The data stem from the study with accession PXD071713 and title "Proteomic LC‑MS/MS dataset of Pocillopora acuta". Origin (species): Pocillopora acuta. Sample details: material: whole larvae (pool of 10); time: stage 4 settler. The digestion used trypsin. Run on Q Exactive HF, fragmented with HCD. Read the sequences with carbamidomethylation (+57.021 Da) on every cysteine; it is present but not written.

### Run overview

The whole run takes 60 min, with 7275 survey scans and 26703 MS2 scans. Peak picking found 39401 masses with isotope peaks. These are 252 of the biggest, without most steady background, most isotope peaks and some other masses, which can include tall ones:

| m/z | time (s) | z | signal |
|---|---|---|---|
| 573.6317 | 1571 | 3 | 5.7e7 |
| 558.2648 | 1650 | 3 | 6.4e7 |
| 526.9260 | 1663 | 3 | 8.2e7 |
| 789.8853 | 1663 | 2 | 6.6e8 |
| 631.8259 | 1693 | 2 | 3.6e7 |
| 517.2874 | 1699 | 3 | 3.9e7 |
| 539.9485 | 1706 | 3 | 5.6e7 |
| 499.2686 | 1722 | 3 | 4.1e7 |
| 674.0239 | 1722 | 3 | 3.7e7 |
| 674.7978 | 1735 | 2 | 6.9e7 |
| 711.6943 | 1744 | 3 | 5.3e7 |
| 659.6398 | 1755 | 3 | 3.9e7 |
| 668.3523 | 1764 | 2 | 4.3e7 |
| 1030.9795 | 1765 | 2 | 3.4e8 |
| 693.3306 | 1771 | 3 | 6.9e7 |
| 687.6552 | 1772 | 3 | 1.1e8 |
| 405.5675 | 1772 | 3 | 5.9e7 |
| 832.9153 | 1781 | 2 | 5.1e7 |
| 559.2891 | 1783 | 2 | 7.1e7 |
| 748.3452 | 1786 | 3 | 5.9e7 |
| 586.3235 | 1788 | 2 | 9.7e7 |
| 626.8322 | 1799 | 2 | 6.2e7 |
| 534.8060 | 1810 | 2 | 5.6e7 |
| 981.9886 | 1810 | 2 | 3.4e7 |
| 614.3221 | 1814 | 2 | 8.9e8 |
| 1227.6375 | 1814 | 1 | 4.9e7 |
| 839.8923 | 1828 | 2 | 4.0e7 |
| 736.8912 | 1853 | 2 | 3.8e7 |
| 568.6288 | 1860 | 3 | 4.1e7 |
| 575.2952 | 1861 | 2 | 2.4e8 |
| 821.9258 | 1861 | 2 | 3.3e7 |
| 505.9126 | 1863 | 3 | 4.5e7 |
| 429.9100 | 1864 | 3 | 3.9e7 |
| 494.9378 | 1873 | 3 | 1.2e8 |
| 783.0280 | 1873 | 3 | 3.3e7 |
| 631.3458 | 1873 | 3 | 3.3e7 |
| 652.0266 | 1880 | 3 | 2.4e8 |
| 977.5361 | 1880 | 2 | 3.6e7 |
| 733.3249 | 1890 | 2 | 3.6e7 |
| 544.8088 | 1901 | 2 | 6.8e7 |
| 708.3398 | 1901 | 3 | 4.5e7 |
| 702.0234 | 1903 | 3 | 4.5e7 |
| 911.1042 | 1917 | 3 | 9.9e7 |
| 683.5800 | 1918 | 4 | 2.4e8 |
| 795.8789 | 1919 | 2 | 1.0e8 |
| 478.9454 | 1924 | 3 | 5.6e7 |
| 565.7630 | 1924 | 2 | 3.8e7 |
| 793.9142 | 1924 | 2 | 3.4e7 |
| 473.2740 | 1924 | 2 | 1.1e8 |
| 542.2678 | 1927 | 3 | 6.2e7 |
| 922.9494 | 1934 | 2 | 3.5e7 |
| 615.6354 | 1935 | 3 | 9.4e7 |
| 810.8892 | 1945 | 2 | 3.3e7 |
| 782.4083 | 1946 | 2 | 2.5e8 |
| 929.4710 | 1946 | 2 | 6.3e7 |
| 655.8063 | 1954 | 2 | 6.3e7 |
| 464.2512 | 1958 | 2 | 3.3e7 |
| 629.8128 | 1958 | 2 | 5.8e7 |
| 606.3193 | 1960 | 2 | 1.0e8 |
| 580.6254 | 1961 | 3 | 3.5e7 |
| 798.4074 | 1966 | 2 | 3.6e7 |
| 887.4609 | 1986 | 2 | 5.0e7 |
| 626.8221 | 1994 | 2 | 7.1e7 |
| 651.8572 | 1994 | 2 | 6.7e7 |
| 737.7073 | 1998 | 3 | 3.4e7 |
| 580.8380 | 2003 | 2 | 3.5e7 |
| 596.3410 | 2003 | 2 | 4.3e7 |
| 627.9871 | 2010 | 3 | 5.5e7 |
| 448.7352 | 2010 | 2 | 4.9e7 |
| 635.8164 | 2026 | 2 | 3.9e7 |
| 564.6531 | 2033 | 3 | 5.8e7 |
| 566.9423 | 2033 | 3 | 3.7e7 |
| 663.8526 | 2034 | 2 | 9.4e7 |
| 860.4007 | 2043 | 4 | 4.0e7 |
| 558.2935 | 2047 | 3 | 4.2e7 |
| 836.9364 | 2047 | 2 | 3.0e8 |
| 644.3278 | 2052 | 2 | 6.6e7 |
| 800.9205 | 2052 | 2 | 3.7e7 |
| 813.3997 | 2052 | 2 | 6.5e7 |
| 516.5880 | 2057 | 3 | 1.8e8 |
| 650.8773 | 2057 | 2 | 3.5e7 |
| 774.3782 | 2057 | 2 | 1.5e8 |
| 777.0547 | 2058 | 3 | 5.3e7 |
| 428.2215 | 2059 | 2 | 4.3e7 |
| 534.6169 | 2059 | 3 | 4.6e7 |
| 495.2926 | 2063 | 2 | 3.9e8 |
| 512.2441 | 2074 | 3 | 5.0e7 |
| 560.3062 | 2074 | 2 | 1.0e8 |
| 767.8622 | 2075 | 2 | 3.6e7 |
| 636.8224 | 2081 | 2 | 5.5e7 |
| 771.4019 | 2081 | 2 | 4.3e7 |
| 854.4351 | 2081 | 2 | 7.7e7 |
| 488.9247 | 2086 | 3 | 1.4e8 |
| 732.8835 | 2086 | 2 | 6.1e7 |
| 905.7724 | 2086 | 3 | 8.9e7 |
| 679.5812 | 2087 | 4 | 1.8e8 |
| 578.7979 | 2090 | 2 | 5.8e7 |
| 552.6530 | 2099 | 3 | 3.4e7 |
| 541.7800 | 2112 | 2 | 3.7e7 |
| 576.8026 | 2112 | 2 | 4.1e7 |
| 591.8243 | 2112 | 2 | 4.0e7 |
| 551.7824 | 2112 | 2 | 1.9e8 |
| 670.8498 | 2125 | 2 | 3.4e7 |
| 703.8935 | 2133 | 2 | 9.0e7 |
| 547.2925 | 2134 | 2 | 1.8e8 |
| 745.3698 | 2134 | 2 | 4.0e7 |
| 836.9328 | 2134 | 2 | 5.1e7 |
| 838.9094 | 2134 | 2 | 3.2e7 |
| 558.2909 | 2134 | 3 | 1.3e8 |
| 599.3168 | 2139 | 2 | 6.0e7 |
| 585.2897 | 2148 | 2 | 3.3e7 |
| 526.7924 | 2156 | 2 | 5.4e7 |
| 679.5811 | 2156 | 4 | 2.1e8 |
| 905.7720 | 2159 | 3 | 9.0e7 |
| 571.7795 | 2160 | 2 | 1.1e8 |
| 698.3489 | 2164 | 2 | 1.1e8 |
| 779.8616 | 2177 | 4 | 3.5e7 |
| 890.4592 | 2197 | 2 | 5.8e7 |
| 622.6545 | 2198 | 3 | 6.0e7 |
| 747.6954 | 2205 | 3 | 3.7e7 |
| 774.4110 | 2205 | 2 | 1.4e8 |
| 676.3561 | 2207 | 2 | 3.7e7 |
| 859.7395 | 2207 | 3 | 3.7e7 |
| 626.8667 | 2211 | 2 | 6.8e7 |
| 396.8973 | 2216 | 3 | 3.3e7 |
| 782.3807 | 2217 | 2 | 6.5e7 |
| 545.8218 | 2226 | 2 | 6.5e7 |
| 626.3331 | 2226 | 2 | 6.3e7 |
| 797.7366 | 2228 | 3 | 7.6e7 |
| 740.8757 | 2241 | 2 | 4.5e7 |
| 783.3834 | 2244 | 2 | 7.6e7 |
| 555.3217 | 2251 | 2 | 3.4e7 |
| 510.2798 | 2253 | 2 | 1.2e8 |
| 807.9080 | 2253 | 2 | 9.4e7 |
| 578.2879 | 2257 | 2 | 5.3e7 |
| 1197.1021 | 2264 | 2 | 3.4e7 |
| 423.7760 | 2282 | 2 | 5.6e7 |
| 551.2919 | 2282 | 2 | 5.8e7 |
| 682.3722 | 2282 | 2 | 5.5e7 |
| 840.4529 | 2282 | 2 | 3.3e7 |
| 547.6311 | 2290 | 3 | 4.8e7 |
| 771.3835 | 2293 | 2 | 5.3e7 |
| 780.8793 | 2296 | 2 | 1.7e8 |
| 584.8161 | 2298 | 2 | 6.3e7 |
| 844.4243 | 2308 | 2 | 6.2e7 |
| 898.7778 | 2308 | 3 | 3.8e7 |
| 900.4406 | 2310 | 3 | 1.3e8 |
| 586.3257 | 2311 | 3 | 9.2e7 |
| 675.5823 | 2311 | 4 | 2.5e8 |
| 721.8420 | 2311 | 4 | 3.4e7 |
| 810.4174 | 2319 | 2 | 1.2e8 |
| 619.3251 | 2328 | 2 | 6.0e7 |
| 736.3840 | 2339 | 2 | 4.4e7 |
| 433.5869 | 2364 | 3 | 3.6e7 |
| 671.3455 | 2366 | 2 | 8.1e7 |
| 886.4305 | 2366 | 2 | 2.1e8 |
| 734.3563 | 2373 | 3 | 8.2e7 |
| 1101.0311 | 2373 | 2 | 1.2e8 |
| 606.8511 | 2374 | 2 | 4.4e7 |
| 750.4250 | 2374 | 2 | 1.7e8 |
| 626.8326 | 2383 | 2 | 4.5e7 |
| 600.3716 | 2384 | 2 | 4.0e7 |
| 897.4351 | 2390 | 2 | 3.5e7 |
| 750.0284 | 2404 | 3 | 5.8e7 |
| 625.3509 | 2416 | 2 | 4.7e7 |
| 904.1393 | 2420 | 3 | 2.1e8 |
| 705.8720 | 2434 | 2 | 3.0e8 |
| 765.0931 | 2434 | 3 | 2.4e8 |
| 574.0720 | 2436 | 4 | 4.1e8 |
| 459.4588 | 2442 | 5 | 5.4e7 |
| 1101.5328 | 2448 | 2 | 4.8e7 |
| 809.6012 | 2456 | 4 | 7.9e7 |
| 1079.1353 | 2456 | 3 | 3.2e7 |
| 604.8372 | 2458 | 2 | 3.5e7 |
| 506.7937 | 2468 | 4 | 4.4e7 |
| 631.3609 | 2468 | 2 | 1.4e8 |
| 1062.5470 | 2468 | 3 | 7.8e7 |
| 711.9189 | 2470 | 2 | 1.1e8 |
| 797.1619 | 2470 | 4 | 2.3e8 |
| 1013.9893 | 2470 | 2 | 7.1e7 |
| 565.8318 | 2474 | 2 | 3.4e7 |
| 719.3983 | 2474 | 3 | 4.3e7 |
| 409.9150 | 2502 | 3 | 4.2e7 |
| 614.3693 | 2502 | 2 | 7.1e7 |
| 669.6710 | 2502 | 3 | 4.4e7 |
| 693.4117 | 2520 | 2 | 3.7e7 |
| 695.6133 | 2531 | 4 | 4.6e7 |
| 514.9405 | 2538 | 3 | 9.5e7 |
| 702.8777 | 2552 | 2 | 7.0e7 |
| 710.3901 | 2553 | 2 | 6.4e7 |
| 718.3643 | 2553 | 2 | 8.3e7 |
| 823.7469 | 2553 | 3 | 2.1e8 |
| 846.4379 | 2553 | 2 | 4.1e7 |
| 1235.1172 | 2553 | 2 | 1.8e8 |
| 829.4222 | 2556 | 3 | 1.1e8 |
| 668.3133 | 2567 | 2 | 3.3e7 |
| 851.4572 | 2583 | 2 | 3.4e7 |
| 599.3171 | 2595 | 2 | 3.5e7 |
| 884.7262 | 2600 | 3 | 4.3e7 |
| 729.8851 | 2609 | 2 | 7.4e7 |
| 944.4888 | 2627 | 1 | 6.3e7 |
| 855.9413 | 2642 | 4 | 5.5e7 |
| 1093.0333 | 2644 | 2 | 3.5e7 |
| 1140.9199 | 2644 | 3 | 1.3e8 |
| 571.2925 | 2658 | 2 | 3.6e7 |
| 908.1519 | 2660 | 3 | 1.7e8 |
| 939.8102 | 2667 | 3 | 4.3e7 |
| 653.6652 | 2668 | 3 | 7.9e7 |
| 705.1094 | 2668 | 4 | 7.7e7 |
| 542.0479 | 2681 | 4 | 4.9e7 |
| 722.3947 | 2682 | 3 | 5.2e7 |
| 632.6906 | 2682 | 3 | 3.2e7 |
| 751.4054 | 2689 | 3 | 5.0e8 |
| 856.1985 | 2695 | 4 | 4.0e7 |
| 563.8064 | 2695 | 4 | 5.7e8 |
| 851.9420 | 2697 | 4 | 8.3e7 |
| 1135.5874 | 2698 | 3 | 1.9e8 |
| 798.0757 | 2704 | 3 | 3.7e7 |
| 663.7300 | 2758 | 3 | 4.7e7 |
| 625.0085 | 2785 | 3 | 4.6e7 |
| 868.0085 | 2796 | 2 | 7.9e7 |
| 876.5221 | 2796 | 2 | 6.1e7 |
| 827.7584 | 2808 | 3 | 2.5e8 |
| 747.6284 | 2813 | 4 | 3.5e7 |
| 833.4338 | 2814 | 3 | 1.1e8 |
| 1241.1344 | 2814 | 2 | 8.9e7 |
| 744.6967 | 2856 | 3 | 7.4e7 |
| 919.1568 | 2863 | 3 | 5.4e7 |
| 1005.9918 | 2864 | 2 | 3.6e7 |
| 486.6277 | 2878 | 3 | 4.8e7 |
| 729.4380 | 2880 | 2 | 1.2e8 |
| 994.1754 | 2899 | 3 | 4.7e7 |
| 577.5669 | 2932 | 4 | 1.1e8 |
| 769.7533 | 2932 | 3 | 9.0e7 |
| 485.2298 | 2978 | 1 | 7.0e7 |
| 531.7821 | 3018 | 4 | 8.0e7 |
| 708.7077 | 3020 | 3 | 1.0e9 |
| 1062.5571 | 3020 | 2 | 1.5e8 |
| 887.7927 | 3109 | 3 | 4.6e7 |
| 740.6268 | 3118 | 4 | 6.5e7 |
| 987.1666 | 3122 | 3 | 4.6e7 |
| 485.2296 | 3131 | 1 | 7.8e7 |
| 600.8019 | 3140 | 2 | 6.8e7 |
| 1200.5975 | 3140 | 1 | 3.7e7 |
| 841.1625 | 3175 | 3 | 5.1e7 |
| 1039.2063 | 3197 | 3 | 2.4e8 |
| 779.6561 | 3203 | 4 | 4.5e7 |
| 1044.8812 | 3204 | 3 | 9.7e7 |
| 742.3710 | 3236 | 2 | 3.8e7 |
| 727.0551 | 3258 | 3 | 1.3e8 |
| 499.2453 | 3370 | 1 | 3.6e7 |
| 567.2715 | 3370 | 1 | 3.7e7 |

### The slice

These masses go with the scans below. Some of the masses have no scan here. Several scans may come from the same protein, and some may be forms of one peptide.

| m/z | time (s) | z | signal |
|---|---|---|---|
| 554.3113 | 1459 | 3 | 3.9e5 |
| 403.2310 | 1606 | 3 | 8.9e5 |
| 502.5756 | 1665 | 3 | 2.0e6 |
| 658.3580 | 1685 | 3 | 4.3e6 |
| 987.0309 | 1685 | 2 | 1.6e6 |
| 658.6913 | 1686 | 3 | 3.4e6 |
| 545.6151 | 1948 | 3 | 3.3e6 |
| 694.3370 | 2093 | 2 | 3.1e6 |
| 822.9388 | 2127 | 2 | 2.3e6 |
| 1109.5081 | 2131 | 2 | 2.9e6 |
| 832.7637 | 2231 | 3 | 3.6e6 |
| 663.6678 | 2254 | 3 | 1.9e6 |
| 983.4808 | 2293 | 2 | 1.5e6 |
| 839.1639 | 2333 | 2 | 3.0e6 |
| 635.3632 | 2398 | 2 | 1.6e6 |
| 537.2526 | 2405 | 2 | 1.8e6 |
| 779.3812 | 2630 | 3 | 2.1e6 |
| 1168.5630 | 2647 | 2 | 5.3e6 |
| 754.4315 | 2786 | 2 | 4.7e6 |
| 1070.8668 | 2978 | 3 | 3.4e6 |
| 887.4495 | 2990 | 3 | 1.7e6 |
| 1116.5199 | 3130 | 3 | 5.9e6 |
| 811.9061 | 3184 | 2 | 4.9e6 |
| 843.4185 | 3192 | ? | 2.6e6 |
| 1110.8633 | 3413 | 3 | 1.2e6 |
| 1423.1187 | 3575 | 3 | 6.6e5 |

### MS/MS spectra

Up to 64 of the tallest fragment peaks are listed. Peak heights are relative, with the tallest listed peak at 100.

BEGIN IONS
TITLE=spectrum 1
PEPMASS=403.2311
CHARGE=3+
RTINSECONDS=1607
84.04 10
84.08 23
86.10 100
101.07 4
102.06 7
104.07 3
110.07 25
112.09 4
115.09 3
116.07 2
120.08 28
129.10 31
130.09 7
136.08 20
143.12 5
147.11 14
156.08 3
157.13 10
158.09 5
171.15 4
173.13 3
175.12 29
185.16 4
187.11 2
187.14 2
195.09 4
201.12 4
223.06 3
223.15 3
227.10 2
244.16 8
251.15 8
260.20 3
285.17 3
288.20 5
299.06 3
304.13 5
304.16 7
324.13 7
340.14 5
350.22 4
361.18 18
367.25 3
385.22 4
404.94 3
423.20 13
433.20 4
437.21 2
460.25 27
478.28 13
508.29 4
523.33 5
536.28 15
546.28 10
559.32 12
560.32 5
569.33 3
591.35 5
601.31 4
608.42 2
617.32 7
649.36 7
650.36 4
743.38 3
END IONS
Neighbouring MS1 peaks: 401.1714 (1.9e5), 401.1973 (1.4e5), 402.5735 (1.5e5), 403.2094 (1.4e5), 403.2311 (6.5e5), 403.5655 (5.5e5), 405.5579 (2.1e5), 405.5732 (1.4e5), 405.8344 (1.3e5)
Labelled peaks: {"175.12": "y1+ +R", "304.16": "y2+ +E", "433.20": "y3+ +E", "546.28": "y4+ +L", "617.32": "y5+ +A", "251.15": "b2+ +HL", "350.22": "b3+ +V", "478.28": "b4+ +Q", "591.35": "b5+ +I", "158.09": "y1-NH3+", "508.29": "b9-H2O++", "223.15": "a2+", "84.04": "E-H2O immonium", "86.10": "L/I immonium", "101.07": "Q immonium", "102.06": "E immonium", "110.07": "H immonium", "112.09": "R-NH3 immonium"}
Candidates, best first: {"HLVQIALEER": "99%"}
From: Rhodanese domain-containing protein (pdam_00004704, A0A3M6UCP0, Pocillopora damicornis)

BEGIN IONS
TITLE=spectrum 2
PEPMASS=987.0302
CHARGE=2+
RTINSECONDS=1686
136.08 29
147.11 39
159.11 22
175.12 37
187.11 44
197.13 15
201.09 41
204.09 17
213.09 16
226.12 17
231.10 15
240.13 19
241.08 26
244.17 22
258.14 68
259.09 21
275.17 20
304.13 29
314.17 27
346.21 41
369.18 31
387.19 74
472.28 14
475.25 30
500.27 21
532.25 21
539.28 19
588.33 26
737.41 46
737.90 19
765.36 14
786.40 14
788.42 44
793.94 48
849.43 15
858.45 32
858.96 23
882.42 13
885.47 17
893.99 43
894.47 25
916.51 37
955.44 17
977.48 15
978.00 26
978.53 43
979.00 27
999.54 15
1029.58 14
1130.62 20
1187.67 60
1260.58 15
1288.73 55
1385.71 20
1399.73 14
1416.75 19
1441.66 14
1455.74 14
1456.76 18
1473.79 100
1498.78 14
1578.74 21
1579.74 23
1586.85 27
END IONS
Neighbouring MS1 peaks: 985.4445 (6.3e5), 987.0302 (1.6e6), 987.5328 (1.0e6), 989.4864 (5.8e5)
Labelled peaks: {"147.11": "y1+ +K", "275.17": "y2+ +Q", "346.21": "y3+ +A", "475.25": "y4+ +E", "588.33": "y5+ +I", "788.42": "y7+ +AE", "916.51": "y8+ +K", "1029.58": "y9+ +L", "1187.67": "y11+ +GT", "1288.73": "y12+ +T", "1416.75": "y13+ +Q", "1473.79": "y14+ +G", "737.41": "y14++", "1586.85": "y15+ +L", "793.94": "y15++", "893.99": "y17++ +AE", "187.11": "b2+ +SV", "258.14": "b3+ +A", "387.19": "b4+ +E", "500.27": "b5+ +L", "786.40": "b8+ +GQT", "1385.71": "b14+", "1399.73": "y13-NH3+", "1456.76": "y14-NH3+", "885.47": "y17-NH3++", "240.13": "b3-H2O+", "369.18": "b4-H2O+", "539.28": "b6-H2O+", "159.11": "a2+", "472.28": "a5+", "978.53": "parent-NH3++", "201.09": "int(AE)", "314.17": "int(AEL)"}
Candidates, best first: {"SVAELGQTGTLKAEIEAQK": "99%"}
From: Spondin domain-containing protein (pdam_00017579, A0A3M6TRG0, Pocillopora damicornis)

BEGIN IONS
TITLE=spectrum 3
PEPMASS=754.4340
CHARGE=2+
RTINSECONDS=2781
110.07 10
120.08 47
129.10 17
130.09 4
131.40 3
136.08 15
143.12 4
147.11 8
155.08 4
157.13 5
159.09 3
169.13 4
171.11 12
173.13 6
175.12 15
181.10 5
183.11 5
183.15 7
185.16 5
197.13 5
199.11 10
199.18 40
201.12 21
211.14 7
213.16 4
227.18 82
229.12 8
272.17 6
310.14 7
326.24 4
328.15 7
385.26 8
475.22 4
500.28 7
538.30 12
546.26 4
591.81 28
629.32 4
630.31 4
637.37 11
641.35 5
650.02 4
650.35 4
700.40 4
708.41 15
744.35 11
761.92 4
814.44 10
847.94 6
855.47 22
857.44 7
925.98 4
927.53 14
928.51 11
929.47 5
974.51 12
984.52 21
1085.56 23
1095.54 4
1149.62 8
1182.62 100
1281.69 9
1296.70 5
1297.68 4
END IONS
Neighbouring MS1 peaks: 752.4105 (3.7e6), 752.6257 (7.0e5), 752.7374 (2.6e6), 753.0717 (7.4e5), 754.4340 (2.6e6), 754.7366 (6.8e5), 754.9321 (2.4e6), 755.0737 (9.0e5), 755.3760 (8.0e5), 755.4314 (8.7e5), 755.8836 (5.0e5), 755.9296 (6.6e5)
Labelled peaks: {"175.12": "y1+ +R", "538.30": "y4+ +SLY", "637.37": "y5+ +V", "708.41": "y6+ +A", "855.47": "y7+ +F", "984.52": "y8+ +E", "1085.56": "y9+ +T", "1182.62": "y10+ +P", "591.81": "y10++", "1281.69": "y11+ +V", "641.35": "y11++", "227.18": "b2+ +LL", "326.24": "b3+ +V", "199.18": "a2+", "143.12": "int(AV-CO)", "169.13": "int(VP-CO)", "171.11": "int(AV)", "173.13": "int(SL-CO)", "181.10": "int(PT-H2O)", "183.11": "int(SL-H2O)", "185.16": "int(LV-CO)", "197.13": "int(VP)", "199.11": "int(PT)", "201.12": "int(SL)", "213.16": "int(LV)", "310.14": "int(PTE-H2O)", "328.15": "int(PTE)", "475.22": "int(PTEF)", "546.26": "int(PTEFA)", "120.08": "F immonium", "136.08": "Y immonium"}
Candidates, best first: {"LLVPTEFAVSLYR": "90%"}
From: Rhodanese domain-containing protein (pdam_00004704, A0A3M6UCP0, Pocillopora damicornis)

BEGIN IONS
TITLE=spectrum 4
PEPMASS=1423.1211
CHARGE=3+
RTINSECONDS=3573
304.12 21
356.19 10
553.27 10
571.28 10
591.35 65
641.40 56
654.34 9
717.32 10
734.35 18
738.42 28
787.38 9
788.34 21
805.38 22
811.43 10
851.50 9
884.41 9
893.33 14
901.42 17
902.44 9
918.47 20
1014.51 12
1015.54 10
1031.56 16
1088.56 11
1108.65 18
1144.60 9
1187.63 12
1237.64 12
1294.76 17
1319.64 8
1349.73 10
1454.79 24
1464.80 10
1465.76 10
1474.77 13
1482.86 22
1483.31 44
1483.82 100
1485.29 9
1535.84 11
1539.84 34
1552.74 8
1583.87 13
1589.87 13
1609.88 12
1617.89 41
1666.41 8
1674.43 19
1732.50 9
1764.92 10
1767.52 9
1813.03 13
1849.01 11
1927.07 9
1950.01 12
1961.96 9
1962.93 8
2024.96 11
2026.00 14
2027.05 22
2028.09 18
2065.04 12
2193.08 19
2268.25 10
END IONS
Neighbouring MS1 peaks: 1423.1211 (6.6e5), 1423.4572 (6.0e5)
Labelled peaks: {"641.40": "y6+", "1482.86": "y13+", "1813.03": "y16+ +TQT", "2268.25": "y20+", "1483.31": "y27++", "1539.84": "y28++ +L", "1617.89": "y30++ +GV", "1674.43": "y31++ +L", "356.19": "b3+ +NIQ", "571.28": "b5+ +SQ", "734.35": "b6+ +Y", "805.38": "b7+ +A", "918.47": "b8+ +I", "1031.56": "b9+ +L", "1088.56": "b10+ +G", "1187.63": "b11+ +V", "1454.79": "b14+ +LGP", "1474.77": "y27-NH3++", "553.27": "b5-H2O+", "717.32": "b6-NH3+", "787.38": "b7-H2O+", "901.42": "b8-NH3+", "1014.51": "b9-NH3+", "1483.82": "y27++ isotope"}
Candidates, best first: {"NIQSQYAILGVLGPNSTQLLQTLTQTPLKENLFPANIVK as its M+2 isotope": "90%"}
From: Rhodanese domain-containing protein (pdam_00004704, A0A3M6UCP0, Pocillopora damicornis)

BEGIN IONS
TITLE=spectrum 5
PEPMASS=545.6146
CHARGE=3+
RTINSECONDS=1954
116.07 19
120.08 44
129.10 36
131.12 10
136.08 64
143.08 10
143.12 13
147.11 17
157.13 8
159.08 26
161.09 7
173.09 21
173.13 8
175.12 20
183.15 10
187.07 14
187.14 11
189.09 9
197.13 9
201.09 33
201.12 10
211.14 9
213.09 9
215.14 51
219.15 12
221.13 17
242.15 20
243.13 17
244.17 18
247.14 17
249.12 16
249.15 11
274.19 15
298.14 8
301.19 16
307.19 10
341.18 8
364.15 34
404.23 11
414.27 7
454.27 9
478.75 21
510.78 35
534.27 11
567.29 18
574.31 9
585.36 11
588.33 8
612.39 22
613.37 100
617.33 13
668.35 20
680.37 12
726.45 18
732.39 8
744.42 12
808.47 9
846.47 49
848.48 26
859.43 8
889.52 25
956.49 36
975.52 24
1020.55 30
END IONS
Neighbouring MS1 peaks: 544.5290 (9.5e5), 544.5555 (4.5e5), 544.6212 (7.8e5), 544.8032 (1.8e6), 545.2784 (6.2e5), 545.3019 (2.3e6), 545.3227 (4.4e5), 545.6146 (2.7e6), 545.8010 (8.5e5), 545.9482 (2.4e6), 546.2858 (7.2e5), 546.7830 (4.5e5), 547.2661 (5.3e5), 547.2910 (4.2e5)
Labelled peaks: {"175.12": "y1+ +R", "404.23": "y4+ +GAT", "567.29": "y5+ +Y", "680.37": "y6+ +L", "808.47": "y7+ +K", "1020.55": "y9+ +PD", "510.78": "y9++", "668.35": "y12++ +DSL", "187.07": "b2+ +DA", "159.08": "a2+", "341.18": "int(PDK)", "454.27": "int(LPDK)", "617.33": "int(PDKLY)", "136.08": "Y immonium"}
Candidates, best first: {"DAIDSLPDKLYGATR": "90%"}

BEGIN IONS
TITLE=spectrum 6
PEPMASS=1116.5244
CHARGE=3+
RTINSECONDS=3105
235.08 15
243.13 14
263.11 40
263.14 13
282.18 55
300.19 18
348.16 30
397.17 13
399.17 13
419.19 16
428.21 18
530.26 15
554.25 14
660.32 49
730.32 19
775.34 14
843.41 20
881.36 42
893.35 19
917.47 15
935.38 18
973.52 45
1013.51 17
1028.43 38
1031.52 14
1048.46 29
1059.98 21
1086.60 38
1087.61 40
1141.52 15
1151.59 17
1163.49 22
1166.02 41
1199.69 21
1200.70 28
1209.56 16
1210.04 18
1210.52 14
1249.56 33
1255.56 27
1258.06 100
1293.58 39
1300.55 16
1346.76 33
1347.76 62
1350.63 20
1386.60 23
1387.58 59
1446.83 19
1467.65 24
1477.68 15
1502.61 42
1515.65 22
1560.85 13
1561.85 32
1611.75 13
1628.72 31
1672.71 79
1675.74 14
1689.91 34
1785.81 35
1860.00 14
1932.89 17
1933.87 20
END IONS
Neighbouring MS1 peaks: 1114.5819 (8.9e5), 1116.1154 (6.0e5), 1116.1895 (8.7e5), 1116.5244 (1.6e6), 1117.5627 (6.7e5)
Labelled peaks: {"660.32": "y5+", "775.34": "y6+ +D", "935.38": "y7+ +C", "1048.46": "y8+ +L", "1163.49": "y9+ +D", "1300.55": "y10+ +H", "1387.58": "y11+ +S", "1502.61": "y12+ +D", "1672.71": "y14+ +GI", "1785.81": "y15+ +I", "1932.89": "y16+ +F", "1059.98": "y17++ +W", "1166.02": "y19++ +PD", "1258.06": "y21++ +PS", "1293.58": "y22++ +A", "300.19": "b3+ +VSL", "1249.56": "y21-NH3++", "282.18": "b3-H2O+", "348.16": "int(ISM(+15.99))", "397.17": "int(PSPD)", "399.17": "int(PDW)", "730.32": "int(PSPDWF)"}
Candidates, best first: {"VSLISM(+15.99)LAPSPDWFIGIDSHDLCDNGQWR as its M+2 isotope": "99%"}
From: Spondin domain-containing protein (pdam_00017579, A0A3M6TRG0, Pocillopora damicornis)

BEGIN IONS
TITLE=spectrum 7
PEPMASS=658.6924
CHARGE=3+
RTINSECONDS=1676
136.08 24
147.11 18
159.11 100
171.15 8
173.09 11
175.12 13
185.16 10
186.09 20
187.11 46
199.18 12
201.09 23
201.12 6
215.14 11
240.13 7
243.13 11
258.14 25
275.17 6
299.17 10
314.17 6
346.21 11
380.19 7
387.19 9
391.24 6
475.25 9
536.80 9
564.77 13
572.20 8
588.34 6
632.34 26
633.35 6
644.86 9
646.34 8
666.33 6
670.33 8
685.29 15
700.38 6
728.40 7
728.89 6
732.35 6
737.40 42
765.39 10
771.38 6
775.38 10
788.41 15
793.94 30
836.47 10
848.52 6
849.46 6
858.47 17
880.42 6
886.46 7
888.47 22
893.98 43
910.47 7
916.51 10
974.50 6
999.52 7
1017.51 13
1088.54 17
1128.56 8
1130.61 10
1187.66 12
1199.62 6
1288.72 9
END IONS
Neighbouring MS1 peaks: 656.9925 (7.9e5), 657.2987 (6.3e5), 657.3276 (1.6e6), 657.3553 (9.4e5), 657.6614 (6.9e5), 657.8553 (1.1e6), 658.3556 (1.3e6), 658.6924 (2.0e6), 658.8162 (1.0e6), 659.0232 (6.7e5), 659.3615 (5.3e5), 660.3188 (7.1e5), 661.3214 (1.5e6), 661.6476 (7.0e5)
Labelled peaks: {"147.11": "y1+ +K", "275.17": "y2+ +Q", "346.21": "y3+ +A", "475.25": "y4+ +E", "788.41": "y7+ +AEI", "916.51": "y8+ +K", "1187.66": "y11+ +GTL", "644.86": "y12++ +T", "737.40": "y14++ +GQ", "793.94": "y15++ +L", "858.47": "y16++ +E", "893.98": "y17++ +A", "187.11": "b2+ +SV", "258.14": "b3+ +A", "387.19": "b4+ +E", "700.38": "y13-NH3++", "728.40": "y14-H2O++", "728.89": "y14-NH3++", "849.46": "y16-H2O++", "240.13": "b3-H2O+", "159.11": "a2+", "173.09": "int(AE-CO)", "186.09": "int(GQ)", "201.09": "int(AE)", "215.14": "int(TL)", "243.13": "int(EL)", "299.17": "int(LGQ)", "314.17": "int(AEL)"}
Candidates, best first: {"SVAELGQTGTLKAEIEAQK as its M+1 isotope": "99%"}
From: Spondin domain-containing protein (pdam_00017579, A0A3M6TRG0, Pocillopora damicornis)

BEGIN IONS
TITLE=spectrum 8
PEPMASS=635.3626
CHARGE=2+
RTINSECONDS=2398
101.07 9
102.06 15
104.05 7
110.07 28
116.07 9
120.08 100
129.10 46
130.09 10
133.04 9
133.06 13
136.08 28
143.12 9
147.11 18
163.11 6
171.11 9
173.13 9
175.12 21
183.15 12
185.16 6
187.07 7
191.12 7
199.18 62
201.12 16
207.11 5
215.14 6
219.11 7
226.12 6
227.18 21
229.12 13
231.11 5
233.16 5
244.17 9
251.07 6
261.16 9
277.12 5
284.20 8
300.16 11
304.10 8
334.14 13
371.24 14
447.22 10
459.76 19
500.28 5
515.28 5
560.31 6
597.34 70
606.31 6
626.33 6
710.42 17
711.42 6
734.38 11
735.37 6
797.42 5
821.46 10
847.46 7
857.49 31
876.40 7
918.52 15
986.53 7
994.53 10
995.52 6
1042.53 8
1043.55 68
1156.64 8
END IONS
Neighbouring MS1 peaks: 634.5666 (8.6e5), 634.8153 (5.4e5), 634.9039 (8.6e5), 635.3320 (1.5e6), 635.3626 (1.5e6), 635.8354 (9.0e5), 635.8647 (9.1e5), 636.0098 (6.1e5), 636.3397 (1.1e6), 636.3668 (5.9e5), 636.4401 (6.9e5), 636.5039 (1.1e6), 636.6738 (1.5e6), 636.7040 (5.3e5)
Labelled peaks: {"175.12": "y1+ +R", "371.24": "y3+ +PV", "500.28": "y4+ +E", "597.34": "y5+ +P", "710.42": "y6+ +L", "857.49": "y7+ +F", "986.53": "y8+ +E", "1043.55": "y9+ +G", "1156.64": "y10+ +L", "227.18": "b2+ +LL", "284.20": "b3+ +G", "560.31": "b5+ +EF", "199.18": "a2+", "143.12": "int(LG-CO)", "171.11": "int(LG)", "187.07": "int(GE)", "233.16": "int(FL-CO)", "261.16": "int(FL)", "277.12": "int(EF)", "300.16": "int(LGE)", "334.14": "int(GEF)", "447.22": "int(LGEF)", "102.06": "E immonium", "120.08": "F immonium"}
Candidates, best first: {"LLGEFLPEPVR": "99%"}
From: Uncharacterized protein (pdam_00002826, A0A3M6U8R9, Pocillopora damicornis)

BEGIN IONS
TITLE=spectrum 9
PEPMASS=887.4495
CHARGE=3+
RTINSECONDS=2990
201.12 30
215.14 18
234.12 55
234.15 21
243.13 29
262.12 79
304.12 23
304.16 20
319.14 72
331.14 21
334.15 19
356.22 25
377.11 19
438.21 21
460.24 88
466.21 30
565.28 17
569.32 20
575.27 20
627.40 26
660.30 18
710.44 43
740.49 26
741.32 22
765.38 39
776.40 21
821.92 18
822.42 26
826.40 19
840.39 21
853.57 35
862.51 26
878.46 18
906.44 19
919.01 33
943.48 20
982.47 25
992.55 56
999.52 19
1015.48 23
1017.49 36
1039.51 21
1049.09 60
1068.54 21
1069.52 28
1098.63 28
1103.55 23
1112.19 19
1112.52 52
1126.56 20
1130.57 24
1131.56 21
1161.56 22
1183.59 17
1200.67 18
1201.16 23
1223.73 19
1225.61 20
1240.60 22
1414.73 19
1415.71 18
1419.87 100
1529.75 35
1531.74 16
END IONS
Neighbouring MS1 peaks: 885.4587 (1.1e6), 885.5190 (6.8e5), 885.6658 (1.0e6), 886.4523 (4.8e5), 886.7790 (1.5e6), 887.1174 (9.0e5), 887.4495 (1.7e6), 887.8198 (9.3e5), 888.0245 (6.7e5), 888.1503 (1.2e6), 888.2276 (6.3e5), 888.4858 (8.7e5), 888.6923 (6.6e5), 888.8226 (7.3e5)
Labelled peaks: no ion series assigned
Candidates, best first: unidentified

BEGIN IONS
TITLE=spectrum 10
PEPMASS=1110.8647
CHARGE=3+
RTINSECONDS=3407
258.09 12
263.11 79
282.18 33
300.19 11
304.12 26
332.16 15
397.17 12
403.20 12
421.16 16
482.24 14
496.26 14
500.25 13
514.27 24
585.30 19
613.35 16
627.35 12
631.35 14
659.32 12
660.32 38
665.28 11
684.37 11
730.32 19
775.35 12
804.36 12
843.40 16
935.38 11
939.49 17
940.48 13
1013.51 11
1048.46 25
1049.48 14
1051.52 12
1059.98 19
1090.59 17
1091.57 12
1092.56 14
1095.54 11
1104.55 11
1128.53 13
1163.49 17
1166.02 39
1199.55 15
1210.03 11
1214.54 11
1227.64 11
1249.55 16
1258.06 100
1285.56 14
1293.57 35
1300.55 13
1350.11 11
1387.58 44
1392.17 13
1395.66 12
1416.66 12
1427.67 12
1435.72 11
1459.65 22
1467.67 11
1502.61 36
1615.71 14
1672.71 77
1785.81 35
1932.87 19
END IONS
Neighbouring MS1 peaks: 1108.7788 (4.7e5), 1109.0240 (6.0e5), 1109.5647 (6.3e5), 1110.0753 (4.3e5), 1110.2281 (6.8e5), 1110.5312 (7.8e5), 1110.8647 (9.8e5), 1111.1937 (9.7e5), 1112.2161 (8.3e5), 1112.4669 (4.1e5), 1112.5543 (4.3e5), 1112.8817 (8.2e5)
Labelled peaks: {"660.32": "y5+", "775.35": "y6+ +D", "935.38": "y7+ +C", "1048.46": "y8+ +L", "1163.49": "y9+ +D", "1300.55": "y10+ +H", "1387.58": "y11+ +S", "1502.61": "y12+ +D", "1615.71": "y13+ +I", "1672.71": "y14+ +G", "1785.81": "y15+ +I", "1932.87": "y16+ +F", "1059.98": "y17++ +W", "1166.02": "y19++ +PD", "1258.06": "y21++ +PS", "1293.57": "y22++ +A", "1350.11": "y23++ +L", "300.19": "b3+ +VSL", "631.35": "b6+ +ISM", "1249.55": "y21-NH3++", "282.18": "b3-H2O+", "613.35": "b6-H2O+", "332.16": "int(ISM)", "397.17": "int(PSPD)", "403.20": "int(SMLA)", "659.32": "int(PDWFI)", "730.32": "int(PSPDWF)"}
Candidates, best first: {"VSLISMLAPSPDWFIGIDSHDLCDNGQWR as its M+1 isotope": "99%"}
From: Spondin domain-containing protein (pdam_00017579, A0A3M6TRG0, Pocillopora damicornis)

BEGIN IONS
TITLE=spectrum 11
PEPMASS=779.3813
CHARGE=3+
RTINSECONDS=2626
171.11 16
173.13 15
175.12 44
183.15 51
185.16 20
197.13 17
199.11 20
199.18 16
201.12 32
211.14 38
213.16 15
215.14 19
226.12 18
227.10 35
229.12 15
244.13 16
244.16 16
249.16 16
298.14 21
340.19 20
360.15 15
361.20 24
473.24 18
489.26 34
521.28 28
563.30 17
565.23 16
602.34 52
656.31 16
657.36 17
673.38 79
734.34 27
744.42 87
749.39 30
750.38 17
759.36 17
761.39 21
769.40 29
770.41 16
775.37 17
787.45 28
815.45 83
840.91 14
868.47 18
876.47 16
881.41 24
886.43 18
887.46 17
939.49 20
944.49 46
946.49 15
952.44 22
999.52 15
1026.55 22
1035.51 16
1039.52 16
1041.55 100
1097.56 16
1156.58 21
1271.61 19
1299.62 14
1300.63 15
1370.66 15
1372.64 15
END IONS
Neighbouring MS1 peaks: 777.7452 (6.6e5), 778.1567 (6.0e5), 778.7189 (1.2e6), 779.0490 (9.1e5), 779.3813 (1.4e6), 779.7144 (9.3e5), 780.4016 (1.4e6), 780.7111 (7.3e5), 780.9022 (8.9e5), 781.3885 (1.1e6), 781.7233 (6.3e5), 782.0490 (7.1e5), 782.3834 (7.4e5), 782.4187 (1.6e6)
Labelled peaks: {"175.12": "y1+ +R", "361.20": "y2+ +W", "489.26": "y3+ +Q", "602.34": "y4+ +L", "673.38": "y5+ +A", "744.42": "y6+ +A", "815.45": "y7+ +A", "944.49": "y8+ +E", "1041.55": "y9+ +P", "521.28": "y9++", "1156.58": "y10+ +D", "1271.61": "y11+ +D", "1372.64": "y12+ +T", "360.15": "b4+", "473.24": "b5+ +L", "657.36": "b7+ +LA", "171.11": "int(GL)", "199.11": "int(PE-CO)", "227.10": "int(PE)", "298.14": "int(PEA)"}
Candidates, best first: {"SSQGLLAFGTTDDPEAAALQWR as its M+2 isotope": "99%"}
From: Uncharacterized protein (pdam_00018378, A0A3M6U8J9, Pocillopora damicornis)

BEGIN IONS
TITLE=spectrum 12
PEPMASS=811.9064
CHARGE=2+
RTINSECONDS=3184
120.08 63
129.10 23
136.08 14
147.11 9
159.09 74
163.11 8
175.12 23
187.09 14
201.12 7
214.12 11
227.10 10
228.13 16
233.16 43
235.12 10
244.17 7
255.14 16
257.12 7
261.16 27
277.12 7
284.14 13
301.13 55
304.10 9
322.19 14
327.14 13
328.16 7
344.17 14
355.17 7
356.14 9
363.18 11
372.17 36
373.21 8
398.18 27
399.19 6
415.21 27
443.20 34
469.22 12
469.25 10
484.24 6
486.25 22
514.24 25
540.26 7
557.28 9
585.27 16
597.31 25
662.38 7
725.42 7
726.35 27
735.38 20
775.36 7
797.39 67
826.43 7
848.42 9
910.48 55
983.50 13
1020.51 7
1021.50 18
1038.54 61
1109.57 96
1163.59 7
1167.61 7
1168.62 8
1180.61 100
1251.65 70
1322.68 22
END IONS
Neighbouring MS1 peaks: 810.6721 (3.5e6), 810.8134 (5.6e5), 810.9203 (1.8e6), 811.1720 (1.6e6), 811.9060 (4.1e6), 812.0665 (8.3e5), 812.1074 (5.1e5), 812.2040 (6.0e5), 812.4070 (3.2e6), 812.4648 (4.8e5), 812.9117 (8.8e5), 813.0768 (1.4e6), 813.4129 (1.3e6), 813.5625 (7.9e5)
Labelled peaks: {"175.12": "y1+ +R", "322.19": "y2+ +F", "597.31": "y4+ +QF", "726.35": "y5+ +E", "797.39": "y6+ +A", "910.48": "y7+ +L", "1038.54": "y8+ +Q", "1109.57": "y9+ +A", "1180.61": "y10+ +A", "1251.65": "y11+ +A", "1322.68": "y12+ +A", "301.13": "b3+ +GGW", "372.17": "b4+ +A", "443.20": "b5+ +A", "514.24": "b6+ +A", "585.27": "b7+ +A", "1021.50": "y8-NH3+", "344.17": "a4+", "415.21": "a5+", "486.25": "a6+", "557.28": "a7+", "214.12": "int(AAA)", "120.08": "F immonium", "159.09": "W immonium"}
Candidates, best first: {"GGWAAAAQLAEQFFR": "99%"}
From: Uncharacterized protein (pdam_00018378, A0A3M6U8J9, Pocillopora damicornis)

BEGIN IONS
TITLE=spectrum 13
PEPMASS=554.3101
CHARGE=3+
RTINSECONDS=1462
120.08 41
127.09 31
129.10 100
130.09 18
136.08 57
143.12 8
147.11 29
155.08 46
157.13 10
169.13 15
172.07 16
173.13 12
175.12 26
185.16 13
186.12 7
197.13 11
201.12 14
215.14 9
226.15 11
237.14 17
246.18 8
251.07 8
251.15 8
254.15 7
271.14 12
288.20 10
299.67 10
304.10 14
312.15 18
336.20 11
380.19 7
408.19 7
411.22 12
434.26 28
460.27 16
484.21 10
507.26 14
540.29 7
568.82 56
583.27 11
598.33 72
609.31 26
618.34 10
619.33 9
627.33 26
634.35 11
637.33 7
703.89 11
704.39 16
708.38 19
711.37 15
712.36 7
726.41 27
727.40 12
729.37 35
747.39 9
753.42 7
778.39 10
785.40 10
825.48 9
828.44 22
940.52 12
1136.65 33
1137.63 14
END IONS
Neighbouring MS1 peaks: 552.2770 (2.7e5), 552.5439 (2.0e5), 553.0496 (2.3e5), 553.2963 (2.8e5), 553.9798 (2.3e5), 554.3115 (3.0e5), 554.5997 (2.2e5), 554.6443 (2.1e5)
Labelled peaks: {"175.12": "y1+ +R", "598.33": "y6+", "299.67": "y6++", "940.52": "y9+ +DVK", "1136.65": "y11+ +PV", "568.82": "y11++", "703.89": "y14++ +GNV", "753.42": "y15++ +V", "155.08": "b2+ +GP", "254.15": "b3+ +V", "408.19": "b5-NH3+", "507.26": "b6-NH3+", "127.09": "a2+", "226.15": "a3+", "271.14": "int(VGN)", "312.15": "int(PVD)", "411.22": "int(VPVD)", "704.39": "y14++ isotope"}
Candidates, best first: {"GPVGNVPVDVKPTAPGR as its M+1 isotope": "90%"}
From: Calponin-homology (CH) domain-containing protein (PMEA_00022998, A0AAU9XH45, Pocillopora meandrina)

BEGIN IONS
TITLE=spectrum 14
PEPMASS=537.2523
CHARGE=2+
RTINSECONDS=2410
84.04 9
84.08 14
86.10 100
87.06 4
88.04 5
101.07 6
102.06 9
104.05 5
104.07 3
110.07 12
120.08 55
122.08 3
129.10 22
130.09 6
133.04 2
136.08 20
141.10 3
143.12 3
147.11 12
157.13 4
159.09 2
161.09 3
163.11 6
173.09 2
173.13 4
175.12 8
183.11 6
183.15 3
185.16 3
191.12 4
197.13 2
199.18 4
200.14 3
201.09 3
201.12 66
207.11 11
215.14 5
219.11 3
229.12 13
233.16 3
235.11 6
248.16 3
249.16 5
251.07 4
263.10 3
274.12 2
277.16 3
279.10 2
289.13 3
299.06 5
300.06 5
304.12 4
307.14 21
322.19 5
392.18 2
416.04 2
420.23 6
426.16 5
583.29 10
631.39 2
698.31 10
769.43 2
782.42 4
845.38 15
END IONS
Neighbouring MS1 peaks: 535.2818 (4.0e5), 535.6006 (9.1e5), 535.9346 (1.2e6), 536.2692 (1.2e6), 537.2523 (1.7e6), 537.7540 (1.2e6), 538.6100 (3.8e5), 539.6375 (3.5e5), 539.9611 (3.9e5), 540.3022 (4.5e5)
Labelled peaks: {"147.11": "y1+ +K", "307.14": "y2+ +C", "420.23": "y3+ +L", "583.29": "y4+ +Y", "698.31": "y5+ +D", "845.38": "y6+ +F", "229.12": "b2+ +DL", "129.10": "y1-H2O+", "130.09": "y1-NH3+", "289.13": "y2-H2O+", "88.04": "a1+", "201.12": "a2+", "235.11": "int(FD-CO)", "249.16": "int(YL-CO)", "263.10": "int(FD)", "274.12": "int(LC)", "277.16": "int(YL)", "392.18": "int(DYL)", "426.16": "int(FDY)", "84.08": "K-NH3 immonium", "86.10": "L/I immonium", "120.08": "F immonium", "133.04": "C(cam) immonium", "136.08": "Y immonium"}
Candidates, best first: {"DLFDYLCK": "99%"}
From: DUF3456 domain-containing protein (pdam_00014154, A0A3M6TN10, Pocillopora damicornis)

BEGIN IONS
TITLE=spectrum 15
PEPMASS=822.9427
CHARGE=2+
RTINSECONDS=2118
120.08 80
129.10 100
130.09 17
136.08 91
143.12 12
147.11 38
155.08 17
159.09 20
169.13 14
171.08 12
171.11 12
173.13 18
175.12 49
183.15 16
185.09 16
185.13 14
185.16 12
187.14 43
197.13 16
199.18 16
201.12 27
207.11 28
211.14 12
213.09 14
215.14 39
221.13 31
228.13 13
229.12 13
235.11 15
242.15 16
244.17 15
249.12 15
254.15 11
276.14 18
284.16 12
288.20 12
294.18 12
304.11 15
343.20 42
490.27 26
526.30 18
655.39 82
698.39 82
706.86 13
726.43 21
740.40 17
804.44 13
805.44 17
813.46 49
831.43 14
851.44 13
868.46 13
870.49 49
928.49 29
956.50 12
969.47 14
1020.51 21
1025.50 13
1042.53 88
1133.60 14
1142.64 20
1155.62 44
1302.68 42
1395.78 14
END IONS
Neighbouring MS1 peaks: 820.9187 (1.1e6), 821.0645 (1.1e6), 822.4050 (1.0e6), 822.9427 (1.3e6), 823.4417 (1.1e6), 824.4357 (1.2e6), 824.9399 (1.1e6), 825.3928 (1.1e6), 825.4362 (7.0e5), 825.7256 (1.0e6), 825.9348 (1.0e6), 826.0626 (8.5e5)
Labelled peaks: {"175.12": "y1+ +R", "655.39": "y6+", "726.43": "y7+ +A", "813.46": "y8+ +S", "928.49": "y9+ +D", "1042.53": "y10+ +N", "1155.62": "y11+ +I", "1302.68": "y12+ +F", "215.14": "b2+ +TL", "343.20": "b3+ +Q", "490.27": "b4+ +F", "1025.50": "y10-NH3+", "706.86": "y13-H2O++", "197.13": "b2-H2O+", "187.14": "a2+", "120.08": "F immonium"}
Candidates, best first: {"TLQFINDSAPGLNVR": "99%"}
From: Calponin-homology (CH) domain-containing protein (PMEA_00022998, A0AAU9XH45, Pocillopora meandrina)

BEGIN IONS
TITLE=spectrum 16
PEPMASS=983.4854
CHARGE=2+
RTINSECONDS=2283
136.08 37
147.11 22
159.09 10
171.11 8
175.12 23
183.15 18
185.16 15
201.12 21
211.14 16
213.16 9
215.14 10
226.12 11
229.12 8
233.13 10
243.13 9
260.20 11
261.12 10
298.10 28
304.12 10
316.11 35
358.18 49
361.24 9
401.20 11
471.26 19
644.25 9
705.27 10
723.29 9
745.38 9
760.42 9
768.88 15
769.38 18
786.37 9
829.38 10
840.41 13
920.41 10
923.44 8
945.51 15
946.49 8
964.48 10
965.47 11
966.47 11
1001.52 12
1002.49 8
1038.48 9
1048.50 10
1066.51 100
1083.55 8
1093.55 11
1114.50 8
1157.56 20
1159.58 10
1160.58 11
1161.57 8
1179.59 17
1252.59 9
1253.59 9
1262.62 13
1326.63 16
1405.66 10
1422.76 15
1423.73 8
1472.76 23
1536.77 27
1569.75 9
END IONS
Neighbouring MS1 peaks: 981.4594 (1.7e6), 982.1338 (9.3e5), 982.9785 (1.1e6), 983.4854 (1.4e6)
Labelled peaks: {"147.11": "y1+ +K", "260.20": "y2+ +L", "840.41": "y8+", "1066.51": "y10+ +PE", "1179.59": "y11+ +I", "1326.63": "y12+ +M(+15.99)", "1536.77": "y14+ +PI", "768.88": "y14++", "316.11": "b3+ +EAD", "786.37": "b7+", "1048.50": "y10-H2O+", "1262.62": "y12-CH4SO+", "1472.76": "y14-CH4SO+", "298.10": "b3-H2O+", "358.18": "int(PIM(+15.99))", "471.26": "int(IPIM(+15.99))", "136.08": "Y immonium", "769.38": "y14++ isotope"}
Candidates, best first: {"EADIPIM(+15.99)IPEGSSADYLK as its M+1 isotope": "90%"}
From: Calponin-homology (CH) domain-containing protein (PMEA_00022998, A0AAU9XH45, Pocillopora meandrina)

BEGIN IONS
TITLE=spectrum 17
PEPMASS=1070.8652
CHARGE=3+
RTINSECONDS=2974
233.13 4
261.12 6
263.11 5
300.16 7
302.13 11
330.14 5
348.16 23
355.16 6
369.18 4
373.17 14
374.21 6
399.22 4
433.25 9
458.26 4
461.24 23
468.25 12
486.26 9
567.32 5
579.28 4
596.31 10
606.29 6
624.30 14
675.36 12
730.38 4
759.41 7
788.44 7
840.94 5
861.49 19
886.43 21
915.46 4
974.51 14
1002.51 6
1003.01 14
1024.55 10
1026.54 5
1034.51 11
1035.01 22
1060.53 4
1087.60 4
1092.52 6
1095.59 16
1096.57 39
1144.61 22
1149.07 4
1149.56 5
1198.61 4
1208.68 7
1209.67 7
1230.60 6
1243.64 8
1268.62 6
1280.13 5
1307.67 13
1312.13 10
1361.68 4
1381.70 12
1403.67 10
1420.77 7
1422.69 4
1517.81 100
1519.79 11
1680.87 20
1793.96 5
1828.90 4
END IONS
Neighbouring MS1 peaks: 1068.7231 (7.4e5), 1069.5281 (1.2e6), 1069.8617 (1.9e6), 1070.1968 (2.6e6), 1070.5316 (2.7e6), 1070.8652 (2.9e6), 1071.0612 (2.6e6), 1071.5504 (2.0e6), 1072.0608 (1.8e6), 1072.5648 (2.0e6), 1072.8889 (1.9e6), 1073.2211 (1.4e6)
Labelled peaks: {"886.43": "y8+", "1096.57": "y10+ +PL", "1243.64": "y11+ +F", "1403.67": "y12+ +C", "1828.90": "y17+", "1268.62": "b11+", "1381.70": "b12+ +I", "759.41": "b7-H2O+"}
Candidates, best first: {"DKYSGIIQSFEIPATGVCFPLPYGSATYK as its M+1 isotope": "60%"}
From: Uncharacterized protein (pdam_00018378, A0A3M6U8J9, Pocillopora damicornis), if the peptide is right

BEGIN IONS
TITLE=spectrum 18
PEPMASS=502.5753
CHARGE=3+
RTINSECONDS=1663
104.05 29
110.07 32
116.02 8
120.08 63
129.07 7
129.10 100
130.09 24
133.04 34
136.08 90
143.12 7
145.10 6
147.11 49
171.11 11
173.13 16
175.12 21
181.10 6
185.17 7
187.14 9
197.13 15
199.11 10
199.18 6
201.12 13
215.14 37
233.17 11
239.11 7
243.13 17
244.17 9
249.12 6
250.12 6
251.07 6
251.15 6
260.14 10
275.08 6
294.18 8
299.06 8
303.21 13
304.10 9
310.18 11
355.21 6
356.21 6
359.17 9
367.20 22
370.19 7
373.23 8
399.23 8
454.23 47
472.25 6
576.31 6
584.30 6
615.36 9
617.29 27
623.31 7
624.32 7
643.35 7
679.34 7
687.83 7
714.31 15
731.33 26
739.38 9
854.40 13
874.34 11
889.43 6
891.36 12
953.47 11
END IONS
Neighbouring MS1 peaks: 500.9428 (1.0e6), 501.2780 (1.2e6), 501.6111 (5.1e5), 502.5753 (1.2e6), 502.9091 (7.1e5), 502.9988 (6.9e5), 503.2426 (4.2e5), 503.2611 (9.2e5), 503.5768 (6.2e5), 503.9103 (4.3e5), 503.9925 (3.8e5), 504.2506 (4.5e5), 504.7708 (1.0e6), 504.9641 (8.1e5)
Labelled peaks: {"147.11": "y1+ +K", "310.18": "y2+ +Y", "367.20": "y3+ +G", "454.23": "y4+ +S", "617.29": "y5+ +Y", "731.33": "y6+ +N", "891.36": "y7+ +C", "687.83": "y11++", "260.14": "b2+ +MK", "373.23": "b3+ +L", "615.36": "b5+ +EL", "889.43": "b7+ +CN", "129.10": "y1-H2O+", "130.09": "y1-NH3+", "714.31": "y6-NH3+", "874.34": "y7-NH3+", "355.21": "b3-H2O+", "104.05": "M immonium", "133.04": "C(cam) immonium", "136.08": "Y immonium"}
Candidates, best first: {"MKLELCNYSGYK": "99%"}
From: Large ribosomal subunit protein eL24 (pdam_00021365, A0A3M6UGJ5, Pocillopora damicornis)
Probable co-eluting peptide: EIPTIVDYGTDKR, 3+, precursor 502.93. Ions: y1+ 175.12, b2+ 243.13, y2+ 303.21, y5+ 576.31, y6+ 739.38, y7+ 854.40, y8+ 953.47

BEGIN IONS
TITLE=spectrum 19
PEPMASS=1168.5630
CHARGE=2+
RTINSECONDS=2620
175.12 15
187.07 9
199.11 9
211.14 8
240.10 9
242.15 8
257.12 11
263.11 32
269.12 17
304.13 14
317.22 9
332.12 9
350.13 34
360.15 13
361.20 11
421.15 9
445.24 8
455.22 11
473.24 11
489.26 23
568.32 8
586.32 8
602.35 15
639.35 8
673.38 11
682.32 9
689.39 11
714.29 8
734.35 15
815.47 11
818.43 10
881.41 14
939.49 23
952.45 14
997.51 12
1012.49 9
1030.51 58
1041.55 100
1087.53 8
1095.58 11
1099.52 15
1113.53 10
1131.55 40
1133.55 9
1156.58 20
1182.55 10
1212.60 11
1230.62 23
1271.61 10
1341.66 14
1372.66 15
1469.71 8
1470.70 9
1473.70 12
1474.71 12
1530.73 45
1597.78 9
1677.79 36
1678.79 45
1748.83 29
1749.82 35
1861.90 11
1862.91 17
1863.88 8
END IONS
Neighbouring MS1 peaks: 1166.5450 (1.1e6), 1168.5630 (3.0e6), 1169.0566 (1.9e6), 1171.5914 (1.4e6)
Labelled peaks: {"175.12": "y1+ +R", "361.20": "y2+ +W", "489.26": "y3+ +Q", "602.35": "y4+ +L", "673.38": "y5+ +A", "1041.55": "y9+", "1156.58": "y10+ +D", "1271.61": "y11+ +D", "1372.66": "y12+ +T", "1473.70": "y13+ +T", "1530.73": "y14+ +G", "1677.79": "y15+ +F", "1748.83": "y16+ +A", "1861.90": "y17+ +L", "360.15": "b4+", "473.24": "b5+ +L", "586.32": "b6+ +L", "455.22": "b5-H2O+", "568.32": "b6-H2O+", "639.35": "b7-H2O+", "445.24": "a5+", "1474.71": "y13+ isotope", "1678.79": "y15+ isotope", "1749.82": "y16+ isotope", "1862.91": "y17+ isotope"}
Candidates, best first: {"SSQGLLAFGTTDDPEAAALQWR as its M+2 isotope": "90%"}
From: Uncharacterized protein (pdam_00018378, A0A3M6U8J9, Pocillopora damicornis)

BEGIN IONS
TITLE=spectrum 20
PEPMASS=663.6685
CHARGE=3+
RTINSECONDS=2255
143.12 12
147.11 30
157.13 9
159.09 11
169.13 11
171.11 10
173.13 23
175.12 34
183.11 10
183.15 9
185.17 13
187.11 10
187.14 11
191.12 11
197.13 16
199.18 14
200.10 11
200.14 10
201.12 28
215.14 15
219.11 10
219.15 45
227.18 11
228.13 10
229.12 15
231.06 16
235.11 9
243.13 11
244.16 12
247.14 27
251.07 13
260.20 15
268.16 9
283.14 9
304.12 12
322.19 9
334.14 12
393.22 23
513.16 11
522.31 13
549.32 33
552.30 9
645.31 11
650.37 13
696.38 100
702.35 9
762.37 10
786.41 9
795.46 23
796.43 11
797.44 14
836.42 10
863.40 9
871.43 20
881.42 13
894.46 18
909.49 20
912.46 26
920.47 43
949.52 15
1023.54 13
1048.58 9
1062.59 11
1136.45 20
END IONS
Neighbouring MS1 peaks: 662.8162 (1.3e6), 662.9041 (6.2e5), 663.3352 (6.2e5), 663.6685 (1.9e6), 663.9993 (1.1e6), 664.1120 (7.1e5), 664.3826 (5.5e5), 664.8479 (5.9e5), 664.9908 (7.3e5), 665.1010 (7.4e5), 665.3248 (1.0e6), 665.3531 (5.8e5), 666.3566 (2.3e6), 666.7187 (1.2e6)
Labelled peaks: {"147.11": "y1+ +K", "260.20": "y2+ +L", "552.30": "y4+ +YE", "920.47": "y8+", "1048.58": "y9+ +K", "762.37": "y13++", "871.43": "y15++ +AF", "247.14": "b2+ +VF", "219.15": "a2+"}
Candidates, best first: {"VFAFDLSCKPGVDYELK as its M+1 isotope": "90%"}
From: Uncharacterized protein (pdam_00002826, A0A3M6U8R9, Pocillopora damicornis)

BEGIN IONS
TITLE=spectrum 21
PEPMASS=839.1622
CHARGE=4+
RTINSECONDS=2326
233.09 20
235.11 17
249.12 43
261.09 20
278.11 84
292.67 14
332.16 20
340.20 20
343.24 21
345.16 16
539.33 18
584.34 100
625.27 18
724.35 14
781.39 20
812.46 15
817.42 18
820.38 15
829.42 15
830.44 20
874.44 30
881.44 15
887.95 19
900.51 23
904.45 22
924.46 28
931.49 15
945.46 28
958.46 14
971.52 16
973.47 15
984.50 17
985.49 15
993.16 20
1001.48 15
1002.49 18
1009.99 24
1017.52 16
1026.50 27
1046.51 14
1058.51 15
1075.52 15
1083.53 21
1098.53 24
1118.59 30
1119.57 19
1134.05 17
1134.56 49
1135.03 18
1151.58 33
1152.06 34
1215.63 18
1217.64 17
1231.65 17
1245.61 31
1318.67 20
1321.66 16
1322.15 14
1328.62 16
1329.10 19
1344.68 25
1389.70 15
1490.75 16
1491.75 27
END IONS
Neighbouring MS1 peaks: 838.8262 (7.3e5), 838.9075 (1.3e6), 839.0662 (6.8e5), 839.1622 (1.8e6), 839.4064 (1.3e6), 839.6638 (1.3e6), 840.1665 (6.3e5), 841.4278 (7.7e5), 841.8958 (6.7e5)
Labelled peaks: {"343.24": "y3+ +PVK", "584.34": "y6+ +PGS", "292.67": "y6++", "812.46": "y8+ +DI", "984.50": "y10+ +GD", "1098.53": "y11+ +N", "1245.61": "y12+ +F", "1344.68": "y13+ +V", "1491.75": "y14+ +F", "1009.99": "y18++", "1151.58": "y21++ +PGE", "1215.63": "y22++ +K", "278.11": "b2+ +YN", "1328.62": "b23++", "1001.48": "y18-NH3++", "261.09": "b2-NH3+", "340.20": "int(PNK)"}
Candidates, best first: {"YNVSFTPNKPGEYNIHFVFNGDDIPGSPVK as its M+1 isotope": "55%", "YNVSFTPNKPGEYN(+0.98)IHFVFNGDDIPGSPVK": "25%", "YNVSFTPN(+0.98)KPGEYNIHFVFNGDDIPGSPVK": "10%"}
From: Calponin-homology (CH) domain-containing protein (PMEA_00022998, A0AAU9XH45, Pocillopora meandrina)

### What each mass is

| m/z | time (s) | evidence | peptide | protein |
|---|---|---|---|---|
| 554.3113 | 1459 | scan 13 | GPVGNVPVDVKPTAPGR as its M+1 isotope | Calponin-homology (CH) domain-containing protein (A0AAU9XH45) |
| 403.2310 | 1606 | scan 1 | HLVQIALEER | Rhodanese domain-containing protein (A0A3M6UCP0) |
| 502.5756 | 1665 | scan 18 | MKLELCNYSGYK | Large ribosomal subunit protein eL24 (A0A3M6UGJ5) |
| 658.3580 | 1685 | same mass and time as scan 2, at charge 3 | SVAELGQTGTLKAEIEAQK | Spondin domain-containing protein (A0A3M6TRG0) |
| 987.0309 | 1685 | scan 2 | SVAELGQTGTLKAEIEAQK | Spondin domain-containing protein (A0A3M6TRG0) |
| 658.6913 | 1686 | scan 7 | SVAELGQTGTLKAEIEAQK as its M+1 isotope | Spondin domain-containing protein (A0A3M6TRG0) |
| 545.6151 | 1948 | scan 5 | DAIDSLPDKLYGATR | - |
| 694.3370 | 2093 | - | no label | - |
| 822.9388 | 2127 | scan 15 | TLQFINDSAPGLNVR | Calponin-homology (CH) domain-containing protein (A0AAU9XH45) |
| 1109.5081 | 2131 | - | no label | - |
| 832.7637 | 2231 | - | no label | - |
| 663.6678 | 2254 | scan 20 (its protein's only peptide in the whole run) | VFAFDLSCKPGVDYELK as its M+1 isotope | Uncharacterized protein (A0A3M6U8R9) (rests on one peptide) |
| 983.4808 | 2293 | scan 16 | EADIPIM(+15.99)IPEGSSADYLK as its M+1 isotope | Calponin-homology (CH) domain-containing protein (A0AAU9XH45) |
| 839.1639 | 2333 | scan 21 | YNVSFTPNKPGEYNIHFVFNGDDIPGSPVK as its M+1 isotope (uncertain) | Calponin-homology (CH) domain-containing protein (A0AAU9XH45) |
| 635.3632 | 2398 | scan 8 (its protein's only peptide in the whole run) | LLGEFLPEPVR | Uncharacterized protein (A0A3M6U8R9) (rests on one peptide) |
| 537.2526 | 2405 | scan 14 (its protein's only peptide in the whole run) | DLFDYLCK | DUF3456 domain-containing protein (A0A3M6TN10) (rests on one peptide) |
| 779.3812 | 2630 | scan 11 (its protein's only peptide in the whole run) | SSQGLLAFGTTDDPEAAALQWR as its M+2 isotope | Uncharacterized protein (A0A3M6U8J9) (rests on one peptide) |
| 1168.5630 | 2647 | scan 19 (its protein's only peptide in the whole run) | SSQGLLAFGTTDDPEAAALQWR as its M+2 isotope | Uncharacterized protein (A0A3M6U8J9) (rests on one peptide) |
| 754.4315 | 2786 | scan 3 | LLVPTEFAVSLYR | Rhodanese domain-containing protein (A0A3M6UCP0) |
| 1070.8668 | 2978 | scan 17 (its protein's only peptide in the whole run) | DKYSGIIQSFEIPATGVCFPLPYGSATYK as its M+1 isotope (uncertain) | Uncharacterized protein (A0A3M6U8J9), if the peptide is right (rests on one peptide) |
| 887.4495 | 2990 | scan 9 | no label | - |
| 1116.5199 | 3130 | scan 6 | VSLISM(+15.99)LAPSPDWFIGIDSHDLCDNGQWR as its M+2 isotope | Spondin domain-containing protein (A0A3M6TRG0) |
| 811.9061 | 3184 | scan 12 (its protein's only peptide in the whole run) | GGWAAAAQLAEQFFR | Uncharacterized protein (A0A3M6U8J9) (rests on one peptide) |
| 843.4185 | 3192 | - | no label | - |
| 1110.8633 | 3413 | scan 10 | VSLISMLAPSPDWFIGIDSHDLCDNGQWR as its M+1 isotope | Spondin domain-containing protein (A0A3M6TRG0) |
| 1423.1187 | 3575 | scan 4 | NIQSQYAILGVLGPNSTQLLQTLTQTPLKENLFPANIVK as its M+2 isotope | Rhodanese domain-containing protein (A0A3M6UCP0) |

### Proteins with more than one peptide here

- Scans 1, 3 and 4: 3 peptides of Rhodanese domain-containing protein (pdam_00004704, A0A3M6UCP0, Pocillopora damicornis). These scans cover residues 622-660, 687-699 and 774-783 of its 865 residues.
- Scans 2, 6, 7 and 10: 2 peptides of Spondin domain-containing protein (pdam_00017579, A0A3M6TRG0, Pocillopora damicornis). These scans cover residues 256-274 and 309-337 of its 430 residues.
- Scans 8 and 20: 2 peptides of Uncharacterized protein (pdam_00002826, A0A3M6U8R9, Pocillopora damicornis). These scans cover residues 228-244 and 299-309 of its 603 residues.
- Scans 11, 12 and 19: 2 peptides of Uncharacterized protein (pdam_00018378, A0A3M6U8J9, Pocillopora damicornis). These scans cover residues 178-192 and 538-559 of its 628 residues. Scan 17 may belong here too.
- Scans 13, 15, 16 and 21: 4 peptides of Calponin-homology (CH) domain-containing protein (PMEA_00022998, A0AAU9XH45, Pocillopora meandrina). These scans cover residues 265-279, 593-639 and 1238-1255 of its 1628 residues.